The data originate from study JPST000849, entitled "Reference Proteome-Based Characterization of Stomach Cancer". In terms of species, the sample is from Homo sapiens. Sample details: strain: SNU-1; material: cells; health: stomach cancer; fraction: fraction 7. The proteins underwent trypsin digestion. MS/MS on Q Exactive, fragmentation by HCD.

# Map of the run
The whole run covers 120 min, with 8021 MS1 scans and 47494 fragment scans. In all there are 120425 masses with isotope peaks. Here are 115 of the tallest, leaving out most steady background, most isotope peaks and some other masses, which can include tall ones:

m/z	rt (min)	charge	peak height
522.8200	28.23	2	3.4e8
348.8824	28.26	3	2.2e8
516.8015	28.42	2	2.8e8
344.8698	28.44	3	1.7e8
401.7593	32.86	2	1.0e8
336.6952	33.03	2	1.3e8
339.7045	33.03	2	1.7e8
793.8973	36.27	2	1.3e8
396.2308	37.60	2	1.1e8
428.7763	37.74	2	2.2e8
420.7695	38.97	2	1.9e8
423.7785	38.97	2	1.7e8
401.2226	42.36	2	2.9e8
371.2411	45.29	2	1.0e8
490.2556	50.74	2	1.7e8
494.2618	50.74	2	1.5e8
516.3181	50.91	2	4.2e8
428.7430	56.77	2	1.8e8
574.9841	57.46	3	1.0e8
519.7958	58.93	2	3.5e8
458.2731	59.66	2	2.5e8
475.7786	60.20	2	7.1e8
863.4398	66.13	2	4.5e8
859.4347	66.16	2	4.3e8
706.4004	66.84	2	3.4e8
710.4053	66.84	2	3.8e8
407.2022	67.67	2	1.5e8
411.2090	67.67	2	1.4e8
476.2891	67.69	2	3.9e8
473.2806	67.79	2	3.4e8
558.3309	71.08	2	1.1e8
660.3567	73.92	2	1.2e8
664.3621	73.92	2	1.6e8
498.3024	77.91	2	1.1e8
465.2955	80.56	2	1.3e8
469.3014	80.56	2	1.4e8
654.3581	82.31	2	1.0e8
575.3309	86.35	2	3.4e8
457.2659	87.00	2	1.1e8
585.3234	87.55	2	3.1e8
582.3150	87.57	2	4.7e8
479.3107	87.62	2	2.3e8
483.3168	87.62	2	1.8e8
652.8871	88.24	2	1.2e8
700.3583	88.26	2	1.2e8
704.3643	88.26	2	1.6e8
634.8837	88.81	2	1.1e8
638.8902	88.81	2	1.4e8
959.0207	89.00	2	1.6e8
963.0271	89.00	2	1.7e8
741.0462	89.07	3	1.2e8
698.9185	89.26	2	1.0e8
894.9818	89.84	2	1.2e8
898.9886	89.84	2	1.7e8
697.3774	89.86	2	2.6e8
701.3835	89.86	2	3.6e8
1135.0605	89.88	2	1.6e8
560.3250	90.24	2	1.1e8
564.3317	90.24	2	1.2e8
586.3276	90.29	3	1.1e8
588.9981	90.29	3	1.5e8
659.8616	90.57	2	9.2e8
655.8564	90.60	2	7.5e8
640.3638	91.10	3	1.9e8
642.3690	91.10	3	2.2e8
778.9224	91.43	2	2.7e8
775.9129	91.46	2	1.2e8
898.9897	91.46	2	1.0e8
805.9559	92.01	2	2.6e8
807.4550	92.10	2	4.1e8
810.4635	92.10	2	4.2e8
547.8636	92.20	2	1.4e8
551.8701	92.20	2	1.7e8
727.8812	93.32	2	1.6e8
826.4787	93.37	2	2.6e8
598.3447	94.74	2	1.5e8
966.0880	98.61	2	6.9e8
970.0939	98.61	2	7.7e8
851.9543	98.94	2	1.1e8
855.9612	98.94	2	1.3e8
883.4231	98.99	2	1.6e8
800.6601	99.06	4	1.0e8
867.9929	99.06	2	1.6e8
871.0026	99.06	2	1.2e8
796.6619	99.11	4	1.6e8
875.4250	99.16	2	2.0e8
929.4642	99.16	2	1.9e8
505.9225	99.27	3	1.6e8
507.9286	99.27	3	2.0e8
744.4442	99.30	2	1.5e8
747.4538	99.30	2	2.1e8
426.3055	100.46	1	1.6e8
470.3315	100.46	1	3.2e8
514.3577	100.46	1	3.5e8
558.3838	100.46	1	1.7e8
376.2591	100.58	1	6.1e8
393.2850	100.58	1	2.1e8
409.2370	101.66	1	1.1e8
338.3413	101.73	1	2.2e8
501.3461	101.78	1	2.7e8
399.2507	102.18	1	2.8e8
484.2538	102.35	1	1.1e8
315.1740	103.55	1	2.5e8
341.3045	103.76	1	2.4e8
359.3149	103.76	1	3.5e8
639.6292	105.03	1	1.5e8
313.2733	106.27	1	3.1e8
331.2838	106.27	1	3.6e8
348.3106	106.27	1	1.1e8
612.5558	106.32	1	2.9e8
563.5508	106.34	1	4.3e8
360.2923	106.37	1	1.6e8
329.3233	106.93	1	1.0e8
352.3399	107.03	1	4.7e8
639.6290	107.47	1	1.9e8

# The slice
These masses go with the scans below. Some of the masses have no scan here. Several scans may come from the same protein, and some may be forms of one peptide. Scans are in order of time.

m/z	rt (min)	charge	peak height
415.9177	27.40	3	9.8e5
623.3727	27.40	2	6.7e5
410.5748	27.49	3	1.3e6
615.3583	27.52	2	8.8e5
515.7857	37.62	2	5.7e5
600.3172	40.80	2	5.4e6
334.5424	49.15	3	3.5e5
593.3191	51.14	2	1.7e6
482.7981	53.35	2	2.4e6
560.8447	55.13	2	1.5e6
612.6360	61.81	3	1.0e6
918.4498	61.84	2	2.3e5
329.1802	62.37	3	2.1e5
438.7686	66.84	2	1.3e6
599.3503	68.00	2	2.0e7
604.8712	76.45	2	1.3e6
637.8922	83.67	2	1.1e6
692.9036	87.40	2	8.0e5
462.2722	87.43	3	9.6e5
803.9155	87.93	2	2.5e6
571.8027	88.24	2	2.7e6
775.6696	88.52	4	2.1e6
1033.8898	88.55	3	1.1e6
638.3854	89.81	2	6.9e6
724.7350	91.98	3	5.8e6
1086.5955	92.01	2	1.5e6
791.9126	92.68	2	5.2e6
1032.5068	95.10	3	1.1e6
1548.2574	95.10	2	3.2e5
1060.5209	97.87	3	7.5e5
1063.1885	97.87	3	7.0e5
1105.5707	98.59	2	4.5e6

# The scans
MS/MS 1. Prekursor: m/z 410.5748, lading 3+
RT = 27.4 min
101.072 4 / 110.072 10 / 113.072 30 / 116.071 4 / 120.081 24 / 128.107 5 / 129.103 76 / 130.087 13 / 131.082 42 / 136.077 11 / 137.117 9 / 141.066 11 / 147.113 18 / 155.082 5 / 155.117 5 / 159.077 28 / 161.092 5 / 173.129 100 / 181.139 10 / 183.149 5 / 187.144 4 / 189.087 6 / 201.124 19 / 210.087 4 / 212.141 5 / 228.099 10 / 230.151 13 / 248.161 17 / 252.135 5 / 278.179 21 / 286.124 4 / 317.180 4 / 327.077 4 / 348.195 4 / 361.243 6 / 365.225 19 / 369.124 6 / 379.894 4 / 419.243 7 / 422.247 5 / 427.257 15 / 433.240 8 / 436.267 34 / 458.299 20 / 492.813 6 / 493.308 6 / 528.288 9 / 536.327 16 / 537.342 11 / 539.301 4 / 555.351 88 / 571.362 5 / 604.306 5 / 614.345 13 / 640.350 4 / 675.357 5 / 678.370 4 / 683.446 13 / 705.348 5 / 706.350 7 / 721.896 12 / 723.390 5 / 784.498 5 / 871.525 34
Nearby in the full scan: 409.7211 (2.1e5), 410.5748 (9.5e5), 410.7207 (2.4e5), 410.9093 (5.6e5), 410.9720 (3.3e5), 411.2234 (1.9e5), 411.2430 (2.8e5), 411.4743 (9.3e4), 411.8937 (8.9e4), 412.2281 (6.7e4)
Shortlist:
* GTSISTKPPLTK | almost certain, 99%
Peak assignments: [(173.129, "int(SI-CO)"), (555.351, "y(5)"), (129.103, "y(1)-H2O"), (131.082, "a(2)"), (436.267, "y(8) 2+"), (871.525, "y(8)"), (159.077, "b(2)"), (278.179, "y(5) 2+"), (458.299, "y(4)"), (201.124, "int(SI)"), (147.113, "y(1)"), (248.161, "y(2)"), (536.327, "y(10) 2+"), (427.257, "y(8)-H2O 2+"), (230.151, "y(2)-H2O"), (683.446, "y(6)"), (130.087, "y(1)-NH3"), (537.342, "y(5)-H2O"), (141.066, "b(2)-H2O"), (228.099, "b(3)-H2O"), (189.087, "int(TS)"), (492.813, "y(9) 2+"), (361.243, "y(3)"), (784.498, "y(7)"), (161.092, "int(TS-CO)"), (116.071, "y(2)-NH3 2+"), (317.180, "int(STK)")]

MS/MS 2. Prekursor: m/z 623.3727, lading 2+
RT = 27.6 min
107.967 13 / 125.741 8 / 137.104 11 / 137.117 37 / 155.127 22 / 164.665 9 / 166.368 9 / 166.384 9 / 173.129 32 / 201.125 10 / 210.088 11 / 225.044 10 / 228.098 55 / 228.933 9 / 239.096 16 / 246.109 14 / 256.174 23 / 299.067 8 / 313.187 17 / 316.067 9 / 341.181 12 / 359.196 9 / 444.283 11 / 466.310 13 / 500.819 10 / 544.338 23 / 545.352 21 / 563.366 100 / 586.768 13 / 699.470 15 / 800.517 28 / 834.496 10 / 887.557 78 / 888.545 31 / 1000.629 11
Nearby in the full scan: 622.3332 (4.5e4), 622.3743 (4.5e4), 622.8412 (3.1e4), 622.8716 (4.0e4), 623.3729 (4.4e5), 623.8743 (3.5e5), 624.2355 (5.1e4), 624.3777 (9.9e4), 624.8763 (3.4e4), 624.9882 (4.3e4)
Compared with scan 1, this peptide measures about 16.03 Da heavier. Shifted by that mass, divided by the ion's charge: scan 1's y(6) to 699.470, y(7) to 800.517, y(8) to 887.557, y(8) 2+ to 444.283, y(9) 2+ to 500.819.
Shortlist:
* GTSISTK[+8.0142]PPLTK[+8.0142] | almost certain, 99%
Peak assignments: [(563.366, "y(5)"), (887.557, "y(8)"), (228.098, "b(3)-H2O"), (137.117, "y(1)-H2O"), (173.129, "int(SI-CO)"), (800.517, "y(7)"), (256.174, "y(2)"), (544.338, "y(10) 2+"), (155.127, "y(1)"), (545.352, "y(5)-H2O"), (699.470, "y(6)"), (246.109, "b(3)"), (466.310, "y(4)"), (341.181, "b(4)-H2O"), (444.283, "y(8) 2+"), (1000.629, "y(9)"), (500.819, "y(9) 2+"), (201.125, "int(SI)"), (359.196, "b(4)")]

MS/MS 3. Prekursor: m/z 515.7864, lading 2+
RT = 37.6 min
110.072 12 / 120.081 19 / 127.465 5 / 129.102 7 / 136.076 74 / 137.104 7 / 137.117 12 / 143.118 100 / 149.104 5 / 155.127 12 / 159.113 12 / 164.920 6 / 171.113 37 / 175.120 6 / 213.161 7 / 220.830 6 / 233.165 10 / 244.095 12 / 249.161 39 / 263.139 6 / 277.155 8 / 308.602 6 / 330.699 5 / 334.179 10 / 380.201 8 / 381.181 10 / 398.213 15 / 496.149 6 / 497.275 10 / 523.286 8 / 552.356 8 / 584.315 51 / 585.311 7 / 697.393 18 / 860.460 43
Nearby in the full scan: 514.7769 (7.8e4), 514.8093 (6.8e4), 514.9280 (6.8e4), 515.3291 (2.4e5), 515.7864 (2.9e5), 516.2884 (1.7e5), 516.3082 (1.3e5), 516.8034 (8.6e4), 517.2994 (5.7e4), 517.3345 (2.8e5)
Shortlist:
* AVYISVQDK[+8.0142] | almost certain, 99%
Peak assignments: [(143.118, "a(2)"), (136.076, "Y immonium"), (584.315, "y(5)"), (860.460, "y(7)"), (249.161, "int(YI-CO)"), (171.113, "b(2)"), (697.393, "y(6)"), (398.213, "y(3)"), (244.095, "int(QD)"), (137.117, "y(1)-H2O"), (155.127, "y(1)"), (497.275, "y(4)"), (381.181, "y(3)-NH3"), (334.179, "b(3)"), (277.155, "int(YI)"), (380.201, "y(3)-H2O"), (263.139, "int(VY)")]

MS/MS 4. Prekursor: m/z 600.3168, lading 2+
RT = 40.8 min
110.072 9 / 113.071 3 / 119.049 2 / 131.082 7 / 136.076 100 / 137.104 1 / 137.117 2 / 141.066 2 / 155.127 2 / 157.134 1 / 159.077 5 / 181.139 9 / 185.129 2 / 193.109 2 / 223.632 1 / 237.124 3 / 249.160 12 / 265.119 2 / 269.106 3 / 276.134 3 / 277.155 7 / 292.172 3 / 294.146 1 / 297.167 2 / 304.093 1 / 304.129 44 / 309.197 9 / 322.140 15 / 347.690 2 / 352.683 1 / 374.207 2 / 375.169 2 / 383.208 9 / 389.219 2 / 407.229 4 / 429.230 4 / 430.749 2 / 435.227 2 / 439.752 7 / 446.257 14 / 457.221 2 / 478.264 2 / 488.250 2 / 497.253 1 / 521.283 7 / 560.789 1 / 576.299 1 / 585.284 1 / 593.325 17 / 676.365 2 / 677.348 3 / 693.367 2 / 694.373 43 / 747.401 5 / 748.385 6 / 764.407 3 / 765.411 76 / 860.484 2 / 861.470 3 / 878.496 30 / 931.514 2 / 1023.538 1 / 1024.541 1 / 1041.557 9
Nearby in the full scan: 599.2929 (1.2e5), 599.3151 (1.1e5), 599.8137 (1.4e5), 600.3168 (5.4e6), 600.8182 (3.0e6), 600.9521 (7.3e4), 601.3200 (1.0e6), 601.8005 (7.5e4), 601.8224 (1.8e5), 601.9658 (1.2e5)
Shortlist:
* GTYLATFHQR[+6.0201] | almost certain, 99%
Peak assignments: [(136.076, "Y immonium"), (765.411, "y(6)"), (304.129, "b(3)-H2O"), (694.373, "y(5)"), (878.496, "y(7)"), (593.325, "y(4)"), (322.140, "b(3)"), (446.257, "y(3)"), (249.160, "int(YL-CO)"), (309.197, "y(2)"), (181.139, "y(1)"), (383.208, "y(6) 2+"), (1041.557, "y(8)"), (110.072, "H immonium"), (439.752, "y(7) 2+"), (131.082, "a(2)"), (277.155, "int(YL)"), (521.283, "y(8) 2+"), (748.385, "y(6)-NH3"), (159.077, "b(2)"), (747.401, "y(6)-H2O"), (429.230, "y(3)-NH3"), (407.229, "a(4)"), (237.124, "int(TY-CO)"), (861.470, "y(7)-NH3"), (677.348, "y(5)-NH3"), (292.172, "y(2)-NH3"), (185.129, "int(LA)"), (141.066, "b(2)-H2O"), (265.119, "int(TY)"), (347.690, "y(5) 2+"), (435.227, "b(4)"), (430.749, "y(7)-H2O 2+"), (860.484, "y(7)-H2O"), (457.221, "int(ATFH)"), (374.207, "y(6)-H2O 2+"), (488.250, "b(5)-H2O"), (676.365, "y(5)-H2O"), (576.299, "y(4)-NH3"), (157.134, "int(LA-CO)"), (1024.541, "y(8)-H2O iso1"), (294.146, "a(3)"), (1023.538, "y(8)-H2O")]

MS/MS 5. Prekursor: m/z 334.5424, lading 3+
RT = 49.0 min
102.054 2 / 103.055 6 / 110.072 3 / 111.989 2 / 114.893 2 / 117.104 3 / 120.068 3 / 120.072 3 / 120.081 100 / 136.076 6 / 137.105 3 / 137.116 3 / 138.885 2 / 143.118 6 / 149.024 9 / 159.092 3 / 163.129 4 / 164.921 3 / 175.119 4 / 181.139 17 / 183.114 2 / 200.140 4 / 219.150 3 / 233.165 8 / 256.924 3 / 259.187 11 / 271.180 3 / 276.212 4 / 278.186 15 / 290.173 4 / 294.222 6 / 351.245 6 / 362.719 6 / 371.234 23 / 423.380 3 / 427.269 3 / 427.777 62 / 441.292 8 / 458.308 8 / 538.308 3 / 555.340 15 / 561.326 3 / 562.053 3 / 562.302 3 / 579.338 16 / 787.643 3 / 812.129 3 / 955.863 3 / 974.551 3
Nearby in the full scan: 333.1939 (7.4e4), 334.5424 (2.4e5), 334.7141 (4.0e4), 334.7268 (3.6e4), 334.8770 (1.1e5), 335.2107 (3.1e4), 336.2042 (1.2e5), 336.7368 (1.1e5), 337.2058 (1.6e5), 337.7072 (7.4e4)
Shortlist:
* FIR[+6.0201]PMGLR[+6.0201] | almost certain, 99%
Peak assignments: [(120.081, "F immonium"), (427.777, "y(7) 2+"), (371.234, "y(6) 2+"), (181.139, "y(1)"), (579.338, "y(5)"), (233.165, "a(2)"), (362.719, "y(6)-NH3 2+"), (351.245, "y(3)"), (294.222, "y(2)"), (290.173, "y(5) 2+"), (163.129, "y(1)-H2O"), (276.212, "y(2)-H2O")]

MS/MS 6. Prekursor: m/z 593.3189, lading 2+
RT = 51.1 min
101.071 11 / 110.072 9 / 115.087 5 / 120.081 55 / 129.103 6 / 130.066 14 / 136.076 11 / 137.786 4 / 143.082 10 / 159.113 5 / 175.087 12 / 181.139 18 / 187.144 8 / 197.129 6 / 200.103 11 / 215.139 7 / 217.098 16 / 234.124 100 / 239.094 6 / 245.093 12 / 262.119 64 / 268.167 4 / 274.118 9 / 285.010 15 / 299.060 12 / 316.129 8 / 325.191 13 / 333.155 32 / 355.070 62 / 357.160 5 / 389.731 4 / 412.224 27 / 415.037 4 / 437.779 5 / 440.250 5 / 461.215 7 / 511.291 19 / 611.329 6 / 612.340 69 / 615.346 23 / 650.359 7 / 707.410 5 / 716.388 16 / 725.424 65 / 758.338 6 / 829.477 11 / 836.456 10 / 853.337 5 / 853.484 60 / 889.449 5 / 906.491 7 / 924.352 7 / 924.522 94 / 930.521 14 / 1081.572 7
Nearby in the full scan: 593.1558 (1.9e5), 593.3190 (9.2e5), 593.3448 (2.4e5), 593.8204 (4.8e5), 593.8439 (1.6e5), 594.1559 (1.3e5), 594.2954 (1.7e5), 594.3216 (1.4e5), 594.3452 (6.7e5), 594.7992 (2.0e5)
Shortlist:
* NFAQLTVSGSR[+6.0201] | almost certain, 99%
Peak assignments: [(234.124, "a(2)"), (924.522, "y(9)"), (612.340, "y(6)"), (725.424, "y(7)"), (262.119, "b(2)"), (853.484, "y(8)"), (120.081, "F immonium"), (333.155, "b(3)"), (412.224, "y(4)"), (511.291, "y(5)"), (181.139, "y(1)"), (325.191, "y(3)"), (245.093, "b(2)-NH3"), (200.103, "int(AQ)"), (101.071, "Q immonium"), (836.456, "y(8)-NH3"), (316.129, "b(3)-NH3"), (187.144, "int(LT-CO)"), (461.215, "b(4)"), (215.139, "int(LT)"), (197.129, "int(LT-H2O)"), (707.410, "y(7)-H2O"), (268.167, "y(2)")]

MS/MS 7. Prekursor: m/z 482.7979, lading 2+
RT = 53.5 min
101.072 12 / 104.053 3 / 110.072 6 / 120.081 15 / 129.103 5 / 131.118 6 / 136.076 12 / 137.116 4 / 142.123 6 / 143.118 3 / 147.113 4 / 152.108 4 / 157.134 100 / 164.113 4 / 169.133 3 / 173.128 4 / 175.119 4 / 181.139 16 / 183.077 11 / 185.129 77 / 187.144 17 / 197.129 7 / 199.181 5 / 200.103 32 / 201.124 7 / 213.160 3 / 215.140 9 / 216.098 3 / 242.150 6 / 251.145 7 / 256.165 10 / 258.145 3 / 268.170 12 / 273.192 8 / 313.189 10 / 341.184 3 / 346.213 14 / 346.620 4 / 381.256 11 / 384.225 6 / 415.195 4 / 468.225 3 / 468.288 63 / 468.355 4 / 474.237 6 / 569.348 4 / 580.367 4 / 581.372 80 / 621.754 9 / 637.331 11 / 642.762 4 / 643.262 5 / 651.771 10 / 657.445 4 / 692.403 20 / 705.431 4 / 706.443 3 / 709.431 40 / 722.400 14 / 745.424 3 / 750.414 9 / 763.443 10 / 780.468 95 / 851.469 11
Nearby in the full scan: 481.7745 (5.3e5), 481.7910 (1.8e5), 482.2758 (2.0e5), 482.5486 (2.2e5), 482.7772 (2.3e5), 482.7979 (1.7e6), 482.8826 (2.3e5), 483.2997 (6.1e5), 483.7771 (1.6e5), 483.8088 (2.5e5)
Shortlist:
* ALAQLSLSR[+6.0201] | almost certain, 99%
Peak assignments: [(157.134, "a(2)"), (780.468, "y(7)"), (581.372, "y(5)"), (185.129, "b(2)"), (468.288, "y(4)"), (709.431, "y(6)"), (200.103, "int(AQ)"), (692.403, "y(6)-NH3"), (181.139, "y(1)"), (346.213, "y(6)-H2O 2+"), (268.170, "y(2)"), (101.072, "Q immonium"), (381.256, "y(3)"), (313.189, "int(LAQ)"), (763.443, "y(7)-NH3"), (256.165, "b(3)"), (251.145, "y(2)-NH3"), (201.124, "int(LS)"), (242.150, "int(QL)"), (384.225, "b(4)"), (173.128, "int(LS-CO)"), (164.113, "y(1)-NH3")]

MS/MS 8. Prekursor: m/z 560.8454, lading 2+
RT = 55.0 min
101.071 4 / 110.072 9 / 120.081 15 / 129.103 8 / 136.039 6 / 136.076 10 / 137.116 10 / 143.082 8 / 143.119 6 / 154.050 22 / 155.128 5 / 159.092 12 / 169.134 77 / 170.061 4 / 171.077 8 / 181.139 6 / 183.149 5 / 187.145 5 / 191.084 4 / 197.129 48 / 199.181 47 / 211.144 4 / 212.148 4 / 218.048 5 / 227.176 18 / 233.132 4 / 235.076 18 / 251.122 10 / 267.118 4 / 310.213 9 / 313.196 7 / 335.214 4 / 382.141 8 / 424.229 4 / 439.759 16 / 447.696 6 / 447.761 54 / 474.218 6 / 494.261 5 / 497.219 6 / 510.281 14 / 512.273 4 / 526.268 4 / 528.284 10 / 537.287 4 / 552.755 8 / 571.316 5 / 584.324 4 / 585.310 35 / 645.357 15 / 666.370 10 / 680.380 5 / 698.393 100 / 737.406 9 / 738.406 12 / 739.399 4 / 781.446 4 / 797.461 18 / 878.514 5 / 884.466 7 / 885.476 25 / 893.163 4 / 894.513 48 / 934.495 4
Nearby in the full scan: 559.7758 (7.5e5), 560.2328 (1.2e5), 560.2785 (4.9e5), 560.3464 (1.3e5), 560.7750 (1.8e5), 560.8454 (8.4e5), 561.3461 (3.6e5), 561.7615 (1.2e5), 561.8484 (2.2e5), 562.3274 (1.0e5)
Shortlist:
* ILPVLGSQTGK[+8.0142] | almost certain, 99%
Peak assignments: [(698.393, "y(7)"), (169.134, "int(PV-CO)"), (447.761, "y(9) 2+"), (197.129, "int(PV)"), (894.513, "y(9)"), (199.181, "a(2)"), (585.310, "y(6)"), (797.461, "y(8)"), (227.176, "b(2)"), (510.281, "y(5)-H2O"), (528.284, "y(5)"), (137.116, "y(1)-H2O"), (310.213, "int(LPV)"), (313.196, "y(3)"), (183.149, "int(LP-CO)"), (680.380, "y(7)-H2O"), (155.128, "y(1)"), (101.071, "Q immonium"), (424.229, "y(4)-NH3"), (212.148, "y(2)"), (211.144, "int(LP)")]

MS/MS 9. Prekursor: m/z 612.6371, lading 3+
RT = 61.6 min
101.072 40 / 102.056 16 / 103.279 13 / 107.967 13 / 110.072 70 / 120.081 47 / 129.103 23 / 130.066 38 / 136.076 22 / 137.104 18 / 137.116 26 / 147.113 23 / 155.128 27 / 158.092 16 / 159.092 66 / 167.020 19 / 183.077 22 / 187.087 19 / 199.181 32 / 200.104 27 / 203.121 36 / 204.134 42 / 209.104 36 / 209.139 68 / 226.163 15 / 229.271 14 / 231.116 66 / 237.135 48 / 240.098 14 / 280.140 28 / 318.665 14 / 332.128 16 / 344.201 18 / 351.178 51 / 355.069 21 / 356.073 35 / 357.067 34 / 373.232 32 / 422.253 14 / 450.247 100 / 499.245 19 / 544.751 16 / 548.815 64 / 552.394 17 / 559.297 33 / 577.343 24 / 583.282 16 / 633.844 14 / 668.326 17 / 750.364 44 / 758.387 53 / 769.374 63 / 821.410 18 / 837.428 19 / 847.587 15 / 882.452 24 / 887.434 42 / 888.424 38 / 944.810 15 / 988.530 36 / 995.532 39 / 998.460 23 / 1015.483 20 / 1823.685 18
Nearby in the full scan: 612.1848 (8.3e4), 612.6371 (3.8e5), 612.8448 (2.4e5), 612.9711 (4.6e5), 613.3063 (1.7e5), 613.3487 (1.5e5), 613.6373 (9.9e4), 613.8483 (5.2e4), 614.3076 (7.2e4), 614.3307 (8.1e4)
Shortlist:
* AHAAVWNAQEAQADFAK[+8.0142] | almost certain, 99%
Peak assignments: [(450.247, "b(5)"), (110.072, "H immonium"), (209.139, "y(2)-NH3"), (159.092, "W immonium"), (758.387, "y(7)"), (351.178, "b(4)"), (120.081, "F immonium"), (750.364, "b(7)"), (887.434, "y(8)"), (101.072, "Q immonium"), (209.104, "b(2)"), (559.297, "y(5)"), (373.232, "y(3)"), (280.140, "b(3)"), (155.128, "y(1)"), (200.104, "int(AQ)"), (137.116, "y(1)-H2O"), (998.460, "y(9)-NH3"), (1015.483, "y(9)"), (499.245, "y(9)-H2O 2+"), (821.410, "b(8)"), (102.056, "E immonium"), (226.163, "y(2)"), (422.253, "a(5)"), (318.665, "b(6) 2+")]

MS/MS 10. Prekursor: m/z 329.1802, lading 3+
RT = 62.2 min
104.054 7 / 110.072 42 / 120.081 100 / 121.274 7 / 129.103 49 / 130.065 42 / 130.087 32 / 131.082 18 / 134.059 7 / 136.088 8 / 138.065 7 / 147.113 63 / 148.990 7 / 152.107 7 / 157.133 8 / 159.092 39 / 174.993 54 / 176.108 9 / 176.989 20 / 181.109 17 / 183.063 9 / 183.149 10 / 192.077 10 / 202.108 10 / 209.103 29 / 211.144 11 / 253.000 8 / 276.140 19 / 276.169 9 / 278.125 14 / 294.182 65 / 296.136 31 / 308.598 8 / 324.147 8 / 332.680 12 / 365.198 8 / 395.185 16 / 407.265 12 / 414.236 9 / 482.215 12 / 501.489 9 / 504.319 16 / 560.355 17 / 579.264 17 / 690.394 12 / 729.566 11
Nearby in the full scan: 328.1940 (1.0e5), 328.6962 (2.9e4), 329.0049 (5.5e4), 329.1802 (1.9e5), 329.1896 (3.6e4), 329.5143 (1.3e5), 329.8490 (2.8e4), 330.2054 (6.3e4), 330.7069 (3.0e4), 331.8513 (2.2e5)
Shortlist:
* SAHWPIFK | almost certain, 99%
Peak assignments: [(120.081, "F immonium"), (294.182, "y(2)"), (147.113, "y(1)"), (129.103, "y(1)-H2O"), (110.072, "H immonium"), (159.092, "W immonium"), (130.087, "y(1)-NH3"), (296.136, "b(3)"), (209.103, "int(AH)"), (131.082, "a(2)"), (181.109, "int(AH-CO)"), (579.264, "b(5)"), (504.319, "y(4)"), (395.185, "int(AHW)"), (278.125, "b(3)-H2O"), (482.215, "b(4)"), (690.394, "y(5)"), (407.265, "y(3)"), (211.144, "int(PI)"), (183.149, "int(PI-CO)"), (414.236, "y(6) 2+"), (276.169, "y(2)-H2O"), (324.147, "int(HW)")]

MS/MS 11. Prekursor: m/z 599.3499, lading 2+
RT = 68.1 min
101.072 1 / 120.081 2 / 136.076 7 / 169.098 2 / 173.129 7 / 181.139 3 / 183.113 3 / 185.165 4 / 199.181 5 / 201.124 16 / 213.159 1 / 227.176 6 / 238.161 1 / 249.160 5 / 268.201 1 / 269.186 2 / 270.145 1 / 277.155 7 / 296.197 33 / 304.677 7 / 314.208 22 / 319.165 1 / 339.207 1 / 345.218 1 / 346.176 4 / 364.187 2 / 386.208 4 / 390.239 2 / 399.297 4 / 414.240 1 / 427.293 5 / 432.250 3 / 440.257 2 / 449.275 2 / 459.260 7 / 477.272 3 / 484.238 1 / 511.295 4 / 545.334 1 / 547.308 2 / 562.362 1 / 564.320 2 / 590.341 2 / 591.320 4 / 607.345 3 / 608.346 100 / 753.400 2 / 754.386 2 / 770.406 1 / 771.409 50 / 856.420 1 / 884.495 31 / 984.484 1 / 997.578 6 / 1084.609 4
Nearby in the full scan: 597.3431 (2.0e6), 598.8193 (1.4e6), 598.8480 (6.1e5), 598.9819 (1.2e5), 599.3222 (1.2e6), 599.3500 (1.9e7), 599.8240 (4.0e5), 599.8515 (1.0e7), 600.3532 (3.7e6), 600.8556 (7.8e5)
Shortlist:
* LSILYPATTGR[+6.0201] | almost certain, 99%
Peak assignments: [(608.346, "y(6)"), (771.409, "y(7)"), (296.197, "b(3)-H2O"), (884.495, "y(8)"), (314.208, "b(3)"), (201.124, "b(2)"), (173.129, "a(2)"), (304.677, "y(6) 2+"), (277.155, "int(LY)"), (136.076, "Y immonium"), (227.176, "int(IL)"), (997.578, "y(9)"), (199.181, "int(IL-CO)"), (249.160, "int(LY-CO)"), (427.293, "b(4)"), (1084.609, "y(10)"), (511.295, "y(5)"), (591.320, "y(6)-NH3"), (399.297, "a(4)"), (386.208, "y(7) 2+"), (477.272, "int(SILY)"), (183.113, "b(2)-H2O"), (181.139, "y(1)"), (440.257, "y(4)"), (754.386, "y(7)-NH3"), (753.400, "y(7)-H2O"), (590.341, "precursor-H2O 2+"), (390.239, "int(ILY)"), (169.098, "int(PA)"), (339.207, "y(3)"), (270.145, "int(PAT)"), (238.161, "y(2)")]

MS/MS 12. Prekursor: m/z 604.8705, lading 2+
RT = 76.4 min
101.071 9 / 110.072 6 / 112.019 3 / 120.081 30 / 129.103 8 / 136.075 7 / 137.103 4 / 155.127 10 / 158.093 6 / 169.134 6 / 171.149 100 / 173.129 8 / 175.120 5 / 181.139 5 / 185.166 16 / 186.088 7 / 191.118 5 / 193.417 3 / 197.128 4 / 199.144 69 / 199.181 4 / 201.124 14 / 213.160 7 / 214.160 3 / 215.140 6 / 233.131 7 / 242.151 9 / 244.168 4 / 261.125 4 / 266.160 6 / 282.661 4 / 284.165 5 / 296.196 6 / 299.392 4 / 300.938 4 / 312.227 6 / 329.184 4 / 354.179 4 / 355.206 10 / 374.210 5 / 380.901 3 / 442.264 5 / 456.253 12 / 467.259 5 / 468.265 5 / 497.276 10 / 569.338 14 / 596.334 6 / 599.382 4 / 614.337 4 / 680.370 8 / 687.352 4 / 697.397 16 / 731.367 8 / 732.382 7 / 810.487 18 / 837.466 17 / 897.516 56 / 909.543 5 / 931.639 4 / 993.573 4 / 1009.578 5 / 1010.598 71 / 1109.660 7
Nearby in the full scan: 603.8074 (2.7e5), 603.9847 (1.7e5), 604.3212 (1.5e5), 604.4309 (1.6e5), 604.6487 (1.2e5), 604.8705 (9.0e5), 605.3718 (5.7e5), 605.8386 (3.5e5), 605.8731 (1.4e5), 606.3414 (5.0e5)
Shortlist:
* VVISLQLTAEK[+8.0142] | almost certain, 99%
Peak assignments: [(171.149, "a(2)"), (1010.598, "y(9)"), (199.144, "b(2)"), (897.516, "y(8)"), (810.487, "y(7)"), (185.166, "int(VI-CO)"), (697.397, "y(6)"), (569.338, "y(5)"), (201.124, "int(IS)"), (456.253, "y(4)"), (355.206, "y(3)"), (155.127, "y(1)"), (242.151, "int(LQ)"), (101.071, "Q immonium"), (680.370, "y(6)-NH3"), (173.129, "int(IS-CO)"), (213.160, "int(VI)"), (1109.660, "y(10)"), (215.140, "int(LT)"), (312.227, "b(3)"), (266.160, "y(2)-H2O"), (442.264, "int(ISLQ)"), (284.165, "y(2)"), (197.128, "int(LT-H2O)"), (993.573, "y(9)-NH3"), (329.184, "int(SLQ)")]

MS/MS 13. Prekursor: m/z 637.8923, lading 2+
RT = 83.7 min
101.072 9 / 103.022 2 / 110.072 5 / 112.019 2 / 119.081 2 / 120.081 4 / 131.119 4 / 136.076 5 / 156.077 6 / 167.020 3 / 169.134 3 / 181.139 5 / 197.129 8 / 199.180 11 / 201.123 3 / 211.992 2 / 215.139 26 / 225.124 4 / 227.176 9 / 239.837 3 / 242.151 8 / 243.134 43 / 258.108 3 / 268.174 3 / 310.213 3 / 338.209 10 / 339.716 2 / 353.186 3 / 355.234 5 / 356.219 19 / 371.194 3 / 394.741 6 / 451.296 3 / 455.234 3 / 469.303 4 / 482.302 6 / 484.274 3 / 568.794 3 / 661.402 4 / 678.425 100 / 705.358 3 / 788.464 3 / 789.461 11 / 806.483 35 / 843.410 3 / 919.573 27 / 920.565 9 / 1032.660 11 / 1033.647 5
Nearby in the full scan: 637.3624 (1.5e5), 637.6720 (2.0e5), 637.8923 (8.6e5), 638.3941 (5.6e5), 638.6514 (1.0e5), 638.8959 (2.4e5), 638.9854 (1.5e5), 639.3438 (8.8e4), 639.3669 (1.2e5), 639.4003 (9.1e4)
Shortlist:
* ELLLQPVTISR[+6.0201] | almost certain, 99%
Peak assignments: [(678.425, "y(6)"), (243.134, "b(2)"), (806.483, "y(7)"), (919.573, "y(8)"), (215.139, "a(2)"), (356.219, "b(3)"), (199.180, "int(LL-CO)"), (789.461, "y(7)-NH3"), (1032.660, "y(9)"), (338.209, "b(3)-H2O"), (227.176, "int(LL)"), (101.072, "Q immonium"), (197.129, "int(PV)"), (242.151, "int(LQ)"), (482.302, "y(4)"), (394.741, "y(7)-H2O 2+"), (181.139, "y(1)"), (355.234, "int(LLQ)"), (469.303, "b(4)"), (225.124, "b(2)-H2O"), (661.402, "y(6)-NH3"), (268.174, "y(2)"), (169.134, "int(PV-CO)"), (201.123, "int(VT)"), (451.296, "b(4)-H2O"), (339.716, "y(6) 2+")]

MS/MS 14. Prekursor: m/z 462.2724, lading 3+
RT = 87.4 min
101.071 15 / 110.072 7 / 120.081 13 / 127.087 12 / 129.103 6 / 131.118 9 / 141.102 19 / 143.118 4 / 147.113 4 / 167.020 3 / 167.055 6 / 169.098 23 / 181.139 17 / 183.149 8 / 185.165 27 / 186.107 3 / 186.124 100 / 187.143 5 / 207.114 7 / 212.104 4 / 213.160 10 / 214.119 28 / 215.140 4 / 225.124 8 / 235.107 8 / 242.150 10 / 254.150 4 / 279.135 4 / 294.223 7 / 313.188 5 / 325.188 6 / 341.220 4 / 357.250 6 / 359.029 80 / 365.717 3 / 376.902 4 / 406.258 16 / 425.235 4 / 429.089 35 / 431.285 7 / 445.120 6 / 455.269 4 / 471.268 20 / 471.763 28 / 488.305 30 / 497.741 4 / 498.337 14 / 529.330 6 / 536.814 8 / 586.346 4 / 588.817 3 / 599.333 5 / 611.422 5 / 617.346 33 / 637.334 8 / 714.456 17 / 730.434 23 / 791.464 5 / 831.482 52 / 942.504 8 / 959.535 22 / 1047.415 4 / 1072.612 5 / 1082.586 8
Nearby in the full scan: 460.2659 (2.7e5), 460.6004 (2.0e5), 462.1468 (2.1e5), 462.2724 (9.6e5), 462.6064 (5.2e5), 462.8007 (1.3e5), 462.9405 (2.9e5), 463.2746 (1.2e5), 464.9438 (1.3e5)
Shortlist:
* NVVLQTLEGHLR[+6.0201] | almost certain, 99%
Peak assignments: [(186.124, "a(2)"), (831.482, "y(7)"), (617.346, "y(5)"), (488.305, "y(4)"), (214.119, "b(2)"), (471.763, "y(8)-NH3 2+"), (185.165, "int(VL-CO)"), (730.434, "y(6)"), (959.535, "y(8)"), (471.268, "y(4)-NH3"), (181.139, "y(1)"), (101.071, "Q immonium"), (213.160, "int(VL)"), (242.150, "int(LQ)"), (942.504, "y(8)-NH3"), (536.814, "y(9) 2+"), (110.072, "H immonium"), (294.223, "y(2)"), (431.285, "y(3)"), (1072.612, "y(9)"), (599.333, "y(5)-H2O"), (313.188, "b(3)"), (187.143, "int(TL-CO)"), (586.346, "y(10) 2+"), (215.140, "int(TL)"), (341.220, "int(VLQ)"), (365.717, "y(6) 2+")]

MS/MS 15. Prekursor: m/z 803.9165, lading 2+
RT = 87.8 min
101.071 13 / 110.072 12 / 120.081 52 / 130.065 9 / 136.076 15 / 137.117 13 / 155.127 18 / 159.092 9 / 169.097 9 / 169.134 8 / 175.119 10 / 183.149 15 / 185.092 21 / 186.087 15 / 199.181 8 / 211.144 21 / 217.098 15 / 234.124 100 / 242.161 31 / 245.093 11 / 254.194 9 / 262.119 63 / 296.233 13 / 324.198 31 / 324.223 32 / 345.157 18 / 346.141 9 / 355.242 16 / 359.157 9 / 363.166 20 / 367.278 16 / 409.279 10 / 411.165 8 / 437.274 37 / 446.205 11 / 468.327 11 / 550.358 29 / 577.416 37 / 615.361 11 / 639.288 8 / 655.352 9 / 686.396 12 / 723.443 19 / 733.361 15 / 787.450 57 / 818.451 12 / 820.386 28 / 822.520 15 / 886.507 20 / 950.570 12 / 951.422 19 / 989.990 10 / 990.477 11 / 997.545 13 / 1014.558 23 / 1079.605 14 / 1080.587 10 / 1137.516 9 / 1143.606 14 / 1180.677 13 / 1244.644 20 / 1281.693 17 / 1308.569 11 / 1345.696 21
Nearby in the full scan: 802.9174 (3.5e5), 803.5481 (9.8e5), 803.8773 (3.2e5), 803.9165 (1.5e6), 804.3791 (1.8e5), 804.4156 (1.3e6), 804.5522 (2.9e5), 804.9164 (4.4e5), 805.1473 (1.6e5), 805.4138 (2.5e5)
Shortlist:
* NFTTEQVTAM[+15.9949]LLSK[+8.0142] | almost certain, 99%
Peak assignments: [(234.124, "a(2)"), (262.119, "b(2)"), (787.450, "y(7)"), (120.081, "F immonium"), (242.161, "y(2)"), (820.386, "b(7)"), (1014.558, "y(9)"), (1345.696, "y(12)"), (886.507, "y(8)"), (1244.644, "y(11)"), (363.166, "b(3)"), (723.443, "y(7)-CH4SO"), (155.127, "y(1)"), (345.157, "b(3)-H2O"), (355.242, "y(3)"), (822.520, "y(8)-CH4SO"), (1143.606, "y(10)"), (101.071, "Q immonium"), (137.117, "y(1)-H2O"), (997.545, "y(9)-NH3"), (950.570, "y(9)-CH4SO"), (686.396, "y(6)"), (615.361, "y(5)"), (446.205, "b(4)-H2O"), (468.327, "y(4)"), (245.093, "b(2)-NH3"), (346.141, "b(3)-NH3"), (359.157, "int(TEQ)")]

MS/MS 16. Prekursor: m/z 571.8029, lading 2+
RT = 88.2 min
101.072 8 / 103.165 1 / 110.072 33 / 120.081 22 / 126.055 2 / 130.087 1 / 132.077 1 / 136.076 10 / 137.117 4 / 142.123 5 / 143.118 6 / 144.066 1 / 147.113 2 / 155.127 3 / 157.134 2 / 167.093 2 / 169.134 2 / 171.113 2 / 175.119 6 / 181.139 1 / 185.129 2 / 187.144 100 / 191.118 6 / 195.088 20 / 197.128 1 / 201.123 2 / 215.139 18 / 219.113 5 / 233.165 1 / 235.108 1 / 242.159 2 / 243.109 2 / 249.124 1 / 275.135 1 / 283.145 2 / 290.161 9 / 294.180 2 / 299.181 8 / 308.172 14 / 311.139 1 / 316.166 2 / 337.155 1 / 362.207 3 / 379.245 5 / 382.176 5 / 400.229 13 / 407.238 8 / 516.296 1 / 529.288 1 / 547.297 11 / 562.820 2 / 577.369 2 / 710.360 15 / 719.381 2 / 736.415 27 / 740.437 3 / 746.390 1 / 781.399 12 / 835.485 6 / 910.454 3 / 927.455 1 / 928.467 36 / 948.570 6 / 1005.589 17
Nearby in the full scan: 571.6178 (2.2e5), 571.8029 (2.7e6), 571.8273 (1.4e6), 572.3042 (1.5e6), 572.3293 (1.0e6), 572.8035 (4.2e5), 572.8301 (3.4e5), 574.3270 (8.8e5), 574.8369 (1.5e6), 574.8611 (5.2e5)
Shortlist:
* TIFAYFTGSK[+8.0142] | almost certain, 99%
Peak assignments: [(187.144, "a(2)"), (928.467, "y(8)"), (120.081, "F immonium"), (215.139, "b(2)"), (710.360, "y(6)"), (400.229, "y(4)"), (781.399, "y(7)"), (547.297, "y(5)"), (136.076, "Y immonium"), (299.181, "y(3)"), (191.118, "int(FA-CO)"), (382.176, "int(FAY)"), (219.113, "int(FA)"), (137.117, "y(1)-H2O"), (362.207, "b(3)"), (155.127, "y(1)"), (910.454, "y(8)-H2O"), (242.159, "y(2)"), (283.145, "int(YF-CO)"), (311.139, "int(YF)"), (197.128, "b(2)-H2O"), (249.124, "int(FT)"), (235.108, "int(AY)"), (529.288, "y(5)-H2O")]

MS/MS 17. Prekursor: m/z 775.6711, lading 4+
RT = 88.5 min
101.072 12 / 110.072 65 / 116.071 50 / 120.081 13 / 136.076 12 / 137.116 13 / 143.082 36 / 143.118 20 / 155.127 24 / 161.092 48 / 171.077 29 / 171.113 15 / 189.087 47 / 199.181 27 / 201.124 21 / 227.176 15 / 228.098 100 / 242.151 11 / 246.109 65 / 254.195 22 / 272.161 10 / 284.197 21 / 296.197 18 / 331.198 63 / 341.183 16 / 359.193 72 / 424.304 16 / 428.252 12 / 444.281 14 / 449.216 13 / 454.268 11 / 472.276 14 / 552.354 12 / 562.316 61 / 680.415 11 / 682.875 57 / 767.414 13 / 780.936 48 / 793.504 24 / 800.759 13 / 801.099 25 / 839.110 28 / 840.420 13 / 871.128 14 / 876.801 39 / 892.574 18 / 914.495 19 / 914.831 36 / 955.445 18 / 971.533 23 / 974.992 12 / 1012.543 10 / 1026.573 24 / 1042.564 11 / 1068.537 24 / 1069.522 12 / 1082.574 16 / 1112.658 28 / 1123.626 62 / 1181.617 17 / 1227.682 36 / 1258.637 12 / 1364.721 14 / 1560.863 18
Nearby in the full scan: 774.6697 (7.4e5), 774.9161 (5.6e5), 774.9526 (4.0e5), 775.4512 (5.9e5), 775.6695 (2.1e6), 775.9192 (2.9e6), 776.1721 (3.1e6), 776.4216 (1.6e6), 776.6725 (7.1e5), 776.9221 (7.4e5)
Shortlist:
* STGLILDSGATHTTAIPVHDGYVLQQGIVK[+8.0142] | almost certain, 99%
Peak assignments: [(228.098, "b(3)-H2O"), (359.193, "b(4)"), (110.072, "H immonium"), (246.109, "b(3)"), (331.198, "a(4)"), (682.875, "y(12) 2+"), (161.092, "a(2)"), (780.936, "y(14) 2+"), (189.087, "b(2)"), (876.801, "y(25) 3+"), (1227.682, "y(11)"), (914.831, "y(26) 3+ iso1"), (171.077, "b(2)-H2O"), (839.110, "y(24) 3+"), (1112.658, "y(10)"), (199.181, "int(LI-CO)"), (801.099, "y(23) 3+ iso1"), (793.504, "y(7)"), (155.127, "y(1)"), (254.195, "y(2)"), (284.197, "int(GLI)"), (143.118, "int(GL-CO)"), (914.495, "y(26) 3+"), (892.574, "y(8)"), (1560.863, "y(14)"), (341.183, "b(4)-H2O"), (424.304, "y(4)"), (171.113, "int(GL)"), (227.176, "int(LI)"), (444.281, "a(5)"), (472.276, "b(5)"), (449.216, "int(PVHD)"), (137.116, "y(1)-H2O"), (800.759, "y(23) 3+"), (552.354, "y(5)"), (136.076, "Y immonium"), (101.072, "Q immonium"), (242.151, "int(LQ)"), (680.415, "y(6)"), (454.268, "b(5)-H2O"), (1042.564, "y(19) 2+"), (272.161, "int(TGL)")]

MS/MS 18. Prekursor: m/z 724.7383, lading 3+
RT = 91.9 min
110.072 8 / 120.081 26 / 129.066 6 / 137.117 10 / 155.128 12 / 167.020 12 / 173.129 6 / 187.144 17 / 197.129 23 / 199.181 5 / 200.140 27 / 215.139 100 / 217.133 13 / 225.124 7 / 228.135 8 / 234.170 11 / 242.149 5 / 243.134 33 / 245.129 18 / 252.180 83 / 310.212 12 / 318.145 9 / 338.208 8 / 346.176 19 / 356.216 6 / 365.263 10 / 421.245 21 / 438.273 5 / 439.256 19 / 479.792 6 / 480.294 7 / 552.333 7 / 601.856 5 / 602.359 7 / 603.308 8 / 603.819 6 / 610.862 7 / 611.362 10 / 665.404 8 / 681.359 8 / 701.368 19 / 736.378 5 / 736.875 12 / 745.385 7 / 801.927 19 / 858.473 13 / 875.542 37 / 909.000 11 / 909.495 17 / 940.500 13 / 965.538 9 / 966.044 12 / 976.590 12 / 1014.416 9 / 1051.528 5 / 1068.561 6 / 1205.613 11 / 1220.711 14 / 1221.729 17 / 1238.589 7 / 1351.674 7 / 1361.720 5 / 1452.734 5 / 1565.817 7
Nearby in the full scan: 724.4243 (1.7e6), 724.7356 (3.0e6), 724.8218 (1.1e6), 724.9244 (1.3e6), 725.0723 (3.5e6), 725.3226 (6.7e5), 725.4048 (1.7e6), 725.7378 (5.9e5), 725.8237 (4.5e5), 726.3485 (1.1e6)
Shortlist:
* EILTLLQGVHQGAGFQDIPK[+8.0142] | almost certain, 99%
Peak assignments: [(215.139, "a(2)"), (252.180, "y(2)"), (243.134, "b(2)"), (120.081, "F immonium"), (801.927, "y(15) 2+"), (439.256, "b(4)-H2O"), (909.495, "y(17) 2+ iso1"), (858.473, "y(16) 2+"), (940.500, "y(9)"), (736.875, "y(14)-NH3 2+"), (966.044, "y(18) 2+ iso1"), (155.128, "y(1)"), (909.000, "y(17) 2+"), (234.170, "y(2)-H2O"), (1205.613, "y(11)"), (365.263, "y(3)"), (137.117, "y(1)-H2O"), (965.538, "y(18) 2+"), (681.359, "y(13) 2+"), (338.208, "b(3)-H2O"), (110.072, "H immonium"), (603.308, "y(11) 2+"), (225.124, "b(2)-H2O"), (745.385, "y(14) 2+"), (552.333, "b(5)-H2O"), (480.294, "y(4)"), (129.066, "int(GA)"), (1068.561, "y(10)"), (356.216, "b(3)"), (736.378, "y(14)-H2O 2+"), (1361.720, "y(13)"), (242.149, "int(LQ)"), (1051.528, "y(10)-NH3")]

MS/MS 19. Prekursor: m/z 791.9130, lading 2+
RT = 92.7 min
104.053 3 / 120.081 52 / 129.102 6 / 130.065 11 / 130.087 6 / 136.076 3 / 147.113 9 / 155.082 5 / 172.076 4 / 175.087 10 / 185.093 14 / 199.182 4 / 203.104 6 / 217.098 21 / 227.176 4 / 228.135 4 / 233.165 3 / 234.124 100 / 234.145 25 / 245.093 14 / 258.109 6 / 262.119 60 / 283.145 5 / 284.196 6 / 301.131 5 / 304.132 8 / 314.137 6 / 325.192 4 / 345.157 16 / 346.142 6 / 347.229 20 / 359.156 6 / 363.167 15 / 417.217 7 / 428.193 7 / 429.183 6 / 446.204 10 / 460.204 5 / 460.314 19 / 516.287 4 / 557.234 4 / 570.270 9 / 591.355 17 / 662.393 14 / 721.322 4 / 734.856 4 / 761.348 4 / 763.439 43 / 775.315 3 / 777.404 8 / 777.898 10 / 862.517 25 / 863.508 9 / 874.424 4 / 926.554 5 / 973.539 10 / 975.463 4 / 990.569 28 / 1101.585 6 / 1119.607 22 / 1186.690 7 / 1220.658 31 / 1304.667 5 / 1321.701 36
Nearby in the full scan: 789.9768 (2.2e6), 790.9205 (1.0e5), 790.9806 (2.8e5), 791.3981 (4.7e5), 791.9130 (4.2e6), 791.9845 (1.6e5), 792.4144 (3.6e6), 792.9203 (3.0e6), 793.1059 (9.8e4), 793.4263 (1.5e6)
Relative to scan 15, the neutral mass is about 24.01 Da lighter. Shared peaks include that scan's b(2) and b(3). Shifted by that mass: scan 15's y(5) to 591.355, y(6) to 662.393, y(7) to 763.439, y(8) to 862.517, y(9) to 990.569.
Shortlist:
* NFTTEQVTAMLLSK | almost certain, 99%
Peak assignments: [(234.124, "a(2)"), (262.119, "b(2)"), (120.081, "F immonium"), (763.439, "y(7)"), (1321.701, "y(12)"), (1220.658, "y(11)"), (990.569, "y(9)"), (234.145, "y(2)"), (862.517, "y(8)"), (1119.607, "y(10)"), (347.229, "y(3)"), (460.314, "y(4)"), (591.355, "y(5)"), (345.157, "b(3)-H2O"), (363.167, "b(3)"), (662.393, "y(6)"), (245.093, "b(2)-NH3"), (185.093, "int(TT-H2O)"), (446.204, "b(4)-H2O"), (973.539, "y(9)-NH3"), (147.113, "y(1)"), (304.132, "int(TAM)"), (417.217, "int(TAML)"), (359.156, "int(TEQ)"), (258.109, "int(EQ)"), (346.142, "b(3)-NH3"), (203.104, "int(TT)"), (129.102, "y(1)-H2O"), (130.087, "y(1)-NH3"), (460.204, "int(TTEQ)"), (1304.667, "y(12)-NH3"), (227.176, "int(LL)"), (228.135, "int(QV)"), (721.322, "b(6)"), (199.182, "int(LL-CO)"), (104.053, "M immonium")]

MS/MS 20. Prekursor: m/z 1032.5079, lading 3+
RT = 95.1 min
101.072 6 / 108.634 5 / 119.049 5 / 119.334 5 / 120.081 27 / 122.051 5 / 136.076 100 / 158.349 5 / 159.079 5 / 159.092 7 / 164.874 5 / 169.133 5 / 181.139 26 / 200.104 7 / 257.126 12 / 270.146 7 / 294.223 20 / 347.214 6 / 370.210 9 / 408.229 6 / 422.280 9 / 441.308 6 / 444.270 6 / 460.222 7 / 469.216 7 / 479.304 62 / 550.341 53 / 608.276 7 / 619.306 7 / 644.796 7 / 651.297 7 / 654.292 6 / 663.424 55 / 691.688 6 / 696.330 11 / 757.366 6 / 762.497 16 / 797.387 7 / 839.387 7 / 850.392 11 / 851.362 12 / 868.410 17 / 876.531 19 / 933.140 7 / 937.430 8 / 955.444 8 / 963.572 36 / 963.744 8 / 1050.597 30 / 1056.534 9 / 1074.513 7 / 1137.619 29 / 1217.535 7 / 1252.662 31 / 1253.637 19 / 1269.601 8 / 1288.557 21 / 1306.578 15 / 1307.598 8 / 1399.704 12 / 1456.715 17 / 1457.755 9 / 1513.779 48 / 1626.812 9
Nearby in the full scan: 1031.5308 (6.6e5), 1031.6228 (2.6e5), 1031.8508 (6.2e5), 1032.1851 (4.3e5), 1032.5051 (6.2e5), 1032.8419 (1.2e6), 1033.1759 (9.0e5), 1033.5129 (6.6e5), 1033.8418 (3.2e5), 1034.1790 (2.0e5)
Shortlist:
* AQGPDGGLTASTYSYLGGFDSSSNVLAGQLR[+6.0201] | almost certain, 99%
Peak assignments: [(136.076, "Y immonium"), (479.304, "y(4)"), (663.424, "y(6)"), (550.341, "y(5)"), (1513.779, "y(15)"), (963.572, "y(9)"), (1252.662, "y(12)"), (1050.597, "y(10)"), (1137.619, "y(11)"), (120.081, "F immonium"), (181.139, "y(1)"), (1288.557, "b(14)-H2O"), (294.223, "y(2)"), (876.531, "y(8)"), (868.410, "b(10)"), (762.497, "y(7)"), (1306.578, "b(14)"), (1399.704, "y(13)"), (257.126, "b(3)"), (696.330, "b(8)"), (850.392, "b(10)-H2O"), (370.210, "int(LAGQ)"), (422.280, "y(3)"), (955.444, "b(11)"), (937.430, "b(11)-H2O"), (797.387, "b(9)"), (200.104, "b(2)"), (101.072, "Q immonium")]

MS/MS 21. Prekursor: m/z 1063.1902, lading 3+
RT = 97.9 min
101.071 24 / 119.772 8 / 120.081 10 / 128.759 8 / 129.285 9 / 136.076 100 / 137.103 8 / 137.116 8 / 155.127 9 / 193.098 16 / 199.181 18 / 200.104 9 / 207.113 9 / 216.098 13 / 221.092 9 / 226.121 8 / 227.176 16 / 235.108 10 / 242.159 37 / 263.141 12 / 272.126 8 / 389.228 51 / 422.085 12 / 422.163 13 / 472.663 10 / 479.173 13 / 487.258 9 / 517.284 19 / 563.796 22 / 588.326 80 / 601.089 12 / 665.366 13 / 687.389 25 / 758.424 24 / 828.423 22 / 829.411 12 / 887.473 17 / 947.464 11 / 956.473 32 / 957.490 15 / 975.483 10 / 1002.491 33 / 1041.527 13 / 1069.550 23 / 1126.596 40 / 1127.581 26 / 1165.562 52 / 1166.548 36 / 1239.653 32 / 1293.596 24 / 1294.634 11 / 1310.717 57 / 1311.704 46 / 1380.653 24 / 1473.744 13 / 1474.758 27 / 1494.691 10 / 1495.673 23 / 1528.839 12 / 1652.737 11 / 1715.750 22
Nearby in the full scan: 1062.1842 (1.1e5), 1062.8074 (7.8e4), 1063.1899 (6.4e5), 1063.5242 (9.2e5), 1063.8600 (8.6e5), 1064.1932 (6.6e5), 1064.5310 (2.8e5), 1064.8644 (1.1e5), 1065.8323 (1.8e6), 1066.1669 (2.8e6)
Shortlist:
* LLAETHYQLGLAYGYNSQYDEAVAQFSK[+8.0142] | almost certain, 99%
Peak assignments: [(136.076, "Y immonium"), (588.326, "y(5)"), (1310.717, "b(12)"), (1165.562, "y(10)"), (389.228, "y(3)"), (1126.596, "b(10)"), (242.159, "y(2)"), (1002.491, "y(9)"), (956.473, "b(8)"), (1239.653, "b(11)"), (687.389, "y(6)"), (101.071, "Q immonium"), (758.424, "y(7)"), (1380.653, "y(12)"), (1293.596, "y(11)"), (1069.550, "b(9)"), (563.796, "b(10) 2+"), (828.423, "b(7)"), (517.284, "y(4)"), (199.181, "a(2)"), (887.473, "y(8)"), (193.098, "int(YG-CO)"), (227.176, "b(2)"), (216.098, "int(SQ)"), (479.173, "int(YDEA)"), (422.163, "int(GYNS)"), (1473.744, "b(13)"), (665.366, "b(6)"), (1494.691, "y(13)"), (120.081, "F immonium"), (235.108, "int(AY)"), (200.104, "int(AQ)"), (221.092, "int(YG)"), (207.113, "int(AY-CO)"), (155.127, "y(1)"), (137.116, "y(1)-H2O")]

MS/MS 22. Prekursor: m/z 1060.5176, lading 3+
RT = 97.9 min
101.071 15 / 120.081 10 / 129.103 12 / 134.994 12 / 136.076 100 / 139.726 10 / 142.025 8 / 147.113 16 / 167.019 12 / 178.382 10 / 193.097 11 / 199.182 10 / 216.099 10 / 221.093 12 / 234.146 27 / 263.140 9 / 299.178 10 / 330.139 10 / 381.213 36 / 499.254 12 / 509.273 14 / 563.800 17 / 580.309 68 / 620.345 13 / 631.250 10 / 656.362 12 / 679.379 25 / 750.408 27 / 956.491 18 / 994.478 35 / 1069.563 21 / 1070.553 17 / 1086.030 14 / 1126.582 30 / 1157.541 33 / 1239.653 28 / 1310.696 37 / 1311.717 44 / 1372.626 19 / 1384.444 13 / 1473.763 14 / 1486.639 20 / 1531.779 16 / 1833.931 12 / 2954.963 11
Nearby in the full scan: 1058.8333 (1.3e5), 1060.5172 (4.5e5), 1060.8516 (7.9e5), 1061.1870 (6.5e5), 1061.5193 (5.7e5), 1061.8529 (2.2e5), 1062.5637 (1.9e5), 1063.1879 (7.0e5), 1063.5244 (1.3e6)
Relative to scan 21, this peptide measures about 8.02 Da lighter. Recurring here: scan 21's b(8), b(9), b(10), b(10) 2+, b(11), b(12) and b(13). Shifted by that mass: that scan's y(1) to 147.113, y(2) to 234.146, y(3) to 381.213, y(4) to 509.273, y(5) to 580.309.
Shortlist:
* LLAETHYQLGLAYGYNSQYDEAVAQFSK | almost certain, 99%
Peak assignments: [(136.076, "Y immonium"), (580.309, "y(5)"), (1310.696, "b(12)"), (381.213, "y(3)"), (994.478, "y(9)"), (1157.541, "y(10)"), (1126.582, "b(10)"), (1239.653, "b(11)"), (234.146, "y(2)"), (750.408, "y(7)"), (679.379, "y(6)"), (1069.563, "b(9)"), (1372.626, "y(12)"), (956.491, "b(8)"), (563.800, "b(10) 2+"), (147.113, "y(1)"), (101.071, "Q immonium"), (509.273, "y(4)"), (1473.763, "b(13)"), (620.345, "b(11) 2+"), (129.103, "y(1)-H2O"), (221.093, "int(YG)"), (193.097, "int(YG-CO)"), (330.139, "int(NSQ)"), (216.099, "int(SQ)"), (120.081, "F immonium"), (199.182, "a(2)")]

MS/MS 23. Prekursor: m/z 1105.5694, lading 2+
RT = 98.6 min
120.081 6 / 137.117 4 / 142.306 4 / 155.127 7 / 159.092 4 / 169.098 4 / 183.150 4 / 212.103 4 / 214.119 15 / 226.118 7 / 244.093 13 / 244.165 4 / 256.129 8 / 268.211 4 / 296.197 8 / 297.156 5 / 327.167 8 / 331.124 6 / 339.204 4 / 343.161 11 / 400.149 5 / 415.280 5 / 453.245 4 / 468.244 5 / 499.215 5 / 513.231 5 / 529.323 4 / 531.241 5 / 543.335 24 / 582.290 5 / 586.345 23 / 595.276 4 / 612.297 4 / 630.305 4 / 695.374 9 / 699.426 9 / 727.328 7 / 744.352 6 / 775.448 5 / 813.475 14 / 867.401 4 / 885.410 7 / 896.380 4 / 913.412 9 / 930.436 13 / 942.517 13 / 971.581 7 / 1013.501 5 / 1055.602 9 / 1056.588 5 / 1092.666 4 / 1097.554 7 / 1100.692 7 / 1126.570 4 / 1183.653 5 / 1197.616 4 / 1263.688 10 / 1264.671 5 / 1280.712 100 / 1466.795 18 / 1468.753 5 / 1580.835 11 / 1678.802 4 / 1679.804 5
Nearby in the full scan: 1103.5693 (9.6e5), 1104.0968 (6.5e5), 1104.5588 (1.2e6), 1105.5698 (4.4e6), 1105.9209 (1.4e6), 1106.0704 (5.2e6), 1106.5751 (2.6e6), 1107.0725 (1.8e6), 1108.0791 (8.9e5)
Shortlist:
* VNESSLNWPQLENIGNFIK[+8.0142] | almost certain, 99%
Peak assignments: [(1280.712, "y(11)"), (586.345, "y(5)"), (1466.795, "y(12)"), (214.119, "b(2)"), (813.475, "y(7)"), (244.093, "int(NE)"), (930.436, "b(8)"), (942.517, "y(8)"), (1580.835, "y(13)"), (343.161, "b(3)"), (1263.688, "y(11)-NH3"), (695.374, "int(PQLENI)"), (1055.602, "y(9)"), (913.412, "b(8)-NH3"), (699.426, "y(6)"), (226.118, "int(PQ)"), (155.127, "y(1)"), (727.328, "b(7)-NH3"), (744.352, "b(7)"), (331.124, "int(NES)"), (120.081, "F immonium"), (1183.653, "y(10)"), (582.290, "int(PQLEN)"), (468.244, "int(PQLE)"), (499.215, "b(5)-H2O"), (415.280, "y(3)"), (630.305, "b(6)"), (339.204, "int(PQL)"), (268.211, "y(2)"), (529.323, "y(4)"), (159.092, "W immonium"), (137.117, "y(1)-H2O"), (612.297, "b(6)-H2O")]

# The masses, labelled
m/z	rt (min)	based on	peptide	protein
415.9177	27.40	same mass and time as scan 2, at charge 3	GTSISTK[+8.0142]PPLTK[+8.0142]	RFC4
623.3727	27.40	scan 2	GTSISTK[+8.0142]PPLTK[+8.0142]	RFC4
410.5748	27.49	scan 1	GTSISTKPPLTK	RFC4
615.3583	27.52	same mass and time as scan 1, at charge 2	GTSISTKPPLTK	RFC4
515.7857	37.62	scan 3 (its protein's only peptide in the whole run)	AVYISVQDK[+8.0142]	PBDC1 (rests on one peptide)
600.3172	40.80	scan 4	GTYLATFHQR[+6.0201]	EIF3B
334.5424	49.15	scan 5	FIR[+6.0201]PMGLR[+6.0201]	NSA2
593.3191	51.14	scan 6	NFAQLTVSGSR[+6.0201]	RFC4
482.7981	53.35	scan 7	ALAQLSLSR[+6.0201]	NAPRT
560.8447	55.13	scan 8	ILPVLGSQTGK[+8.0142]	DUSP12
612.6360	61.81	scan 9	AHAAVWNAQEAQADFAK[+8.0142]	AIP
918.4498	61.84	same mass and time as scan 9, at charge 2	AHAAVWNAQEAQADFAK[+8.0142]	AIP
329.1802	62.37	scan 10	SAHWPIFK	EIF3B
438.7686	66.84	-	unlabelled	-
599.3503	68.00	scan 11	LSILYPATTGR[+6.0201]	PRDX6
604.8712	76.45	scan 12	VVISLQLTAEK[+8.0142]	PRDX6
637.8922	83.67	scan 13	ELLLQPVTISR[+6.0201]	ARPC4
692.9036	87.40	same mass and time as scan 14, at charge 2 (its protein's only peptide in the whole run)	NVVLQTLEGHLR[+6.0201]	FLOT2 (rests on one peptide)
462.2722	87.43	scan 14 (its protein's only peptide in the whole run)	NVVLQTLEGHLR[+6.0201]	FLOT2 (rests on one peptide)
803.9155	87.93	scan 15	NFTTEQVTAM[+15.9949]LLSK[+8.0142]	HSPA4
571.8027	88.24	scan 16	TIFAYFTGSK[+8.0142]	TXNDC17
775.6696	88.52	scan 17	STGLILDSGATHTTAIPVHDGYVLQQGIVK[+8.0142]	ACTL6A
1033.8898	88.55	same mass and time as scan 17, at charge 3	STGLILDSGATHTTAIPVHDGYVLQQGIVK[+8.0142]	ACTL6A
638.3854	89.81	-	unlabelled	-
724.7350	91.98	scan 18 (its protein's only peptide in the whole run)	EILTLLQGVHQGAGFQDIPK[+8.0142]	TSN (rests on one peptide)
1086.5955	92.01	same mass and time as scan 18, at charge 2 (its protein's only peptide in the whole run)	EILTLLQGVHQGAGFQDIPK[+8.0142]	TSN (rests on one peptide)
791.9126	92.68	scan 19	NFTTEQVTAMLLSK	HSPA4
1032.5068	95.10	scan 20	AQGPDGGLTASTYSYLGGFDSSSNVLAGQLR[+6.0201]	NAPRT
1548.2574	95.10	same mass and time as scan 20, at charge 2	AQGPDGGLTASTYSYLGGFDSSSNVLAGQLR[+6.0201]	NAPRT
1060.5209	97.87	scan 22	LLAETHYQLGLAYGYNSQYDEAVAQFSK	NASP
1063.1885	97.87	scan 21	LLAETHYQLGLAYGYNSQYDEAVAQFSK[+8.0142]	NASP
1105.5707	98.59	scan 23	VNESSLNWPQLENIGNFIK[+8.0142]	CNN3

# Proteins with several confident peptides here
- Scans 1, 2 and 6: 2 peptides of Replication factor C subunit 4 (RFC4, P35249). These scans cover residues 7-18 and 125-135 of its 363 residues.
- Scans 4 and 10: 2 peptides of Eukaryotic translation initiation factor 3 subunit B (EIF3B, P55884). These scans cover residues 346-355 and 423-430 of its 814 residues.
- Scans 7 and 20: 2 peptides of Nicotinate phosphoribosyltransferase (NAPRT, Q6XQN6). These scans cover residues 173-203 and 495-503 of its 538 residues.
- Scans 11 and 12: 2 peptides of Peroxiredoxin-6 (PRDX6, P30041). These scans cover residues 145-155 and 163-173 of its 224 residues.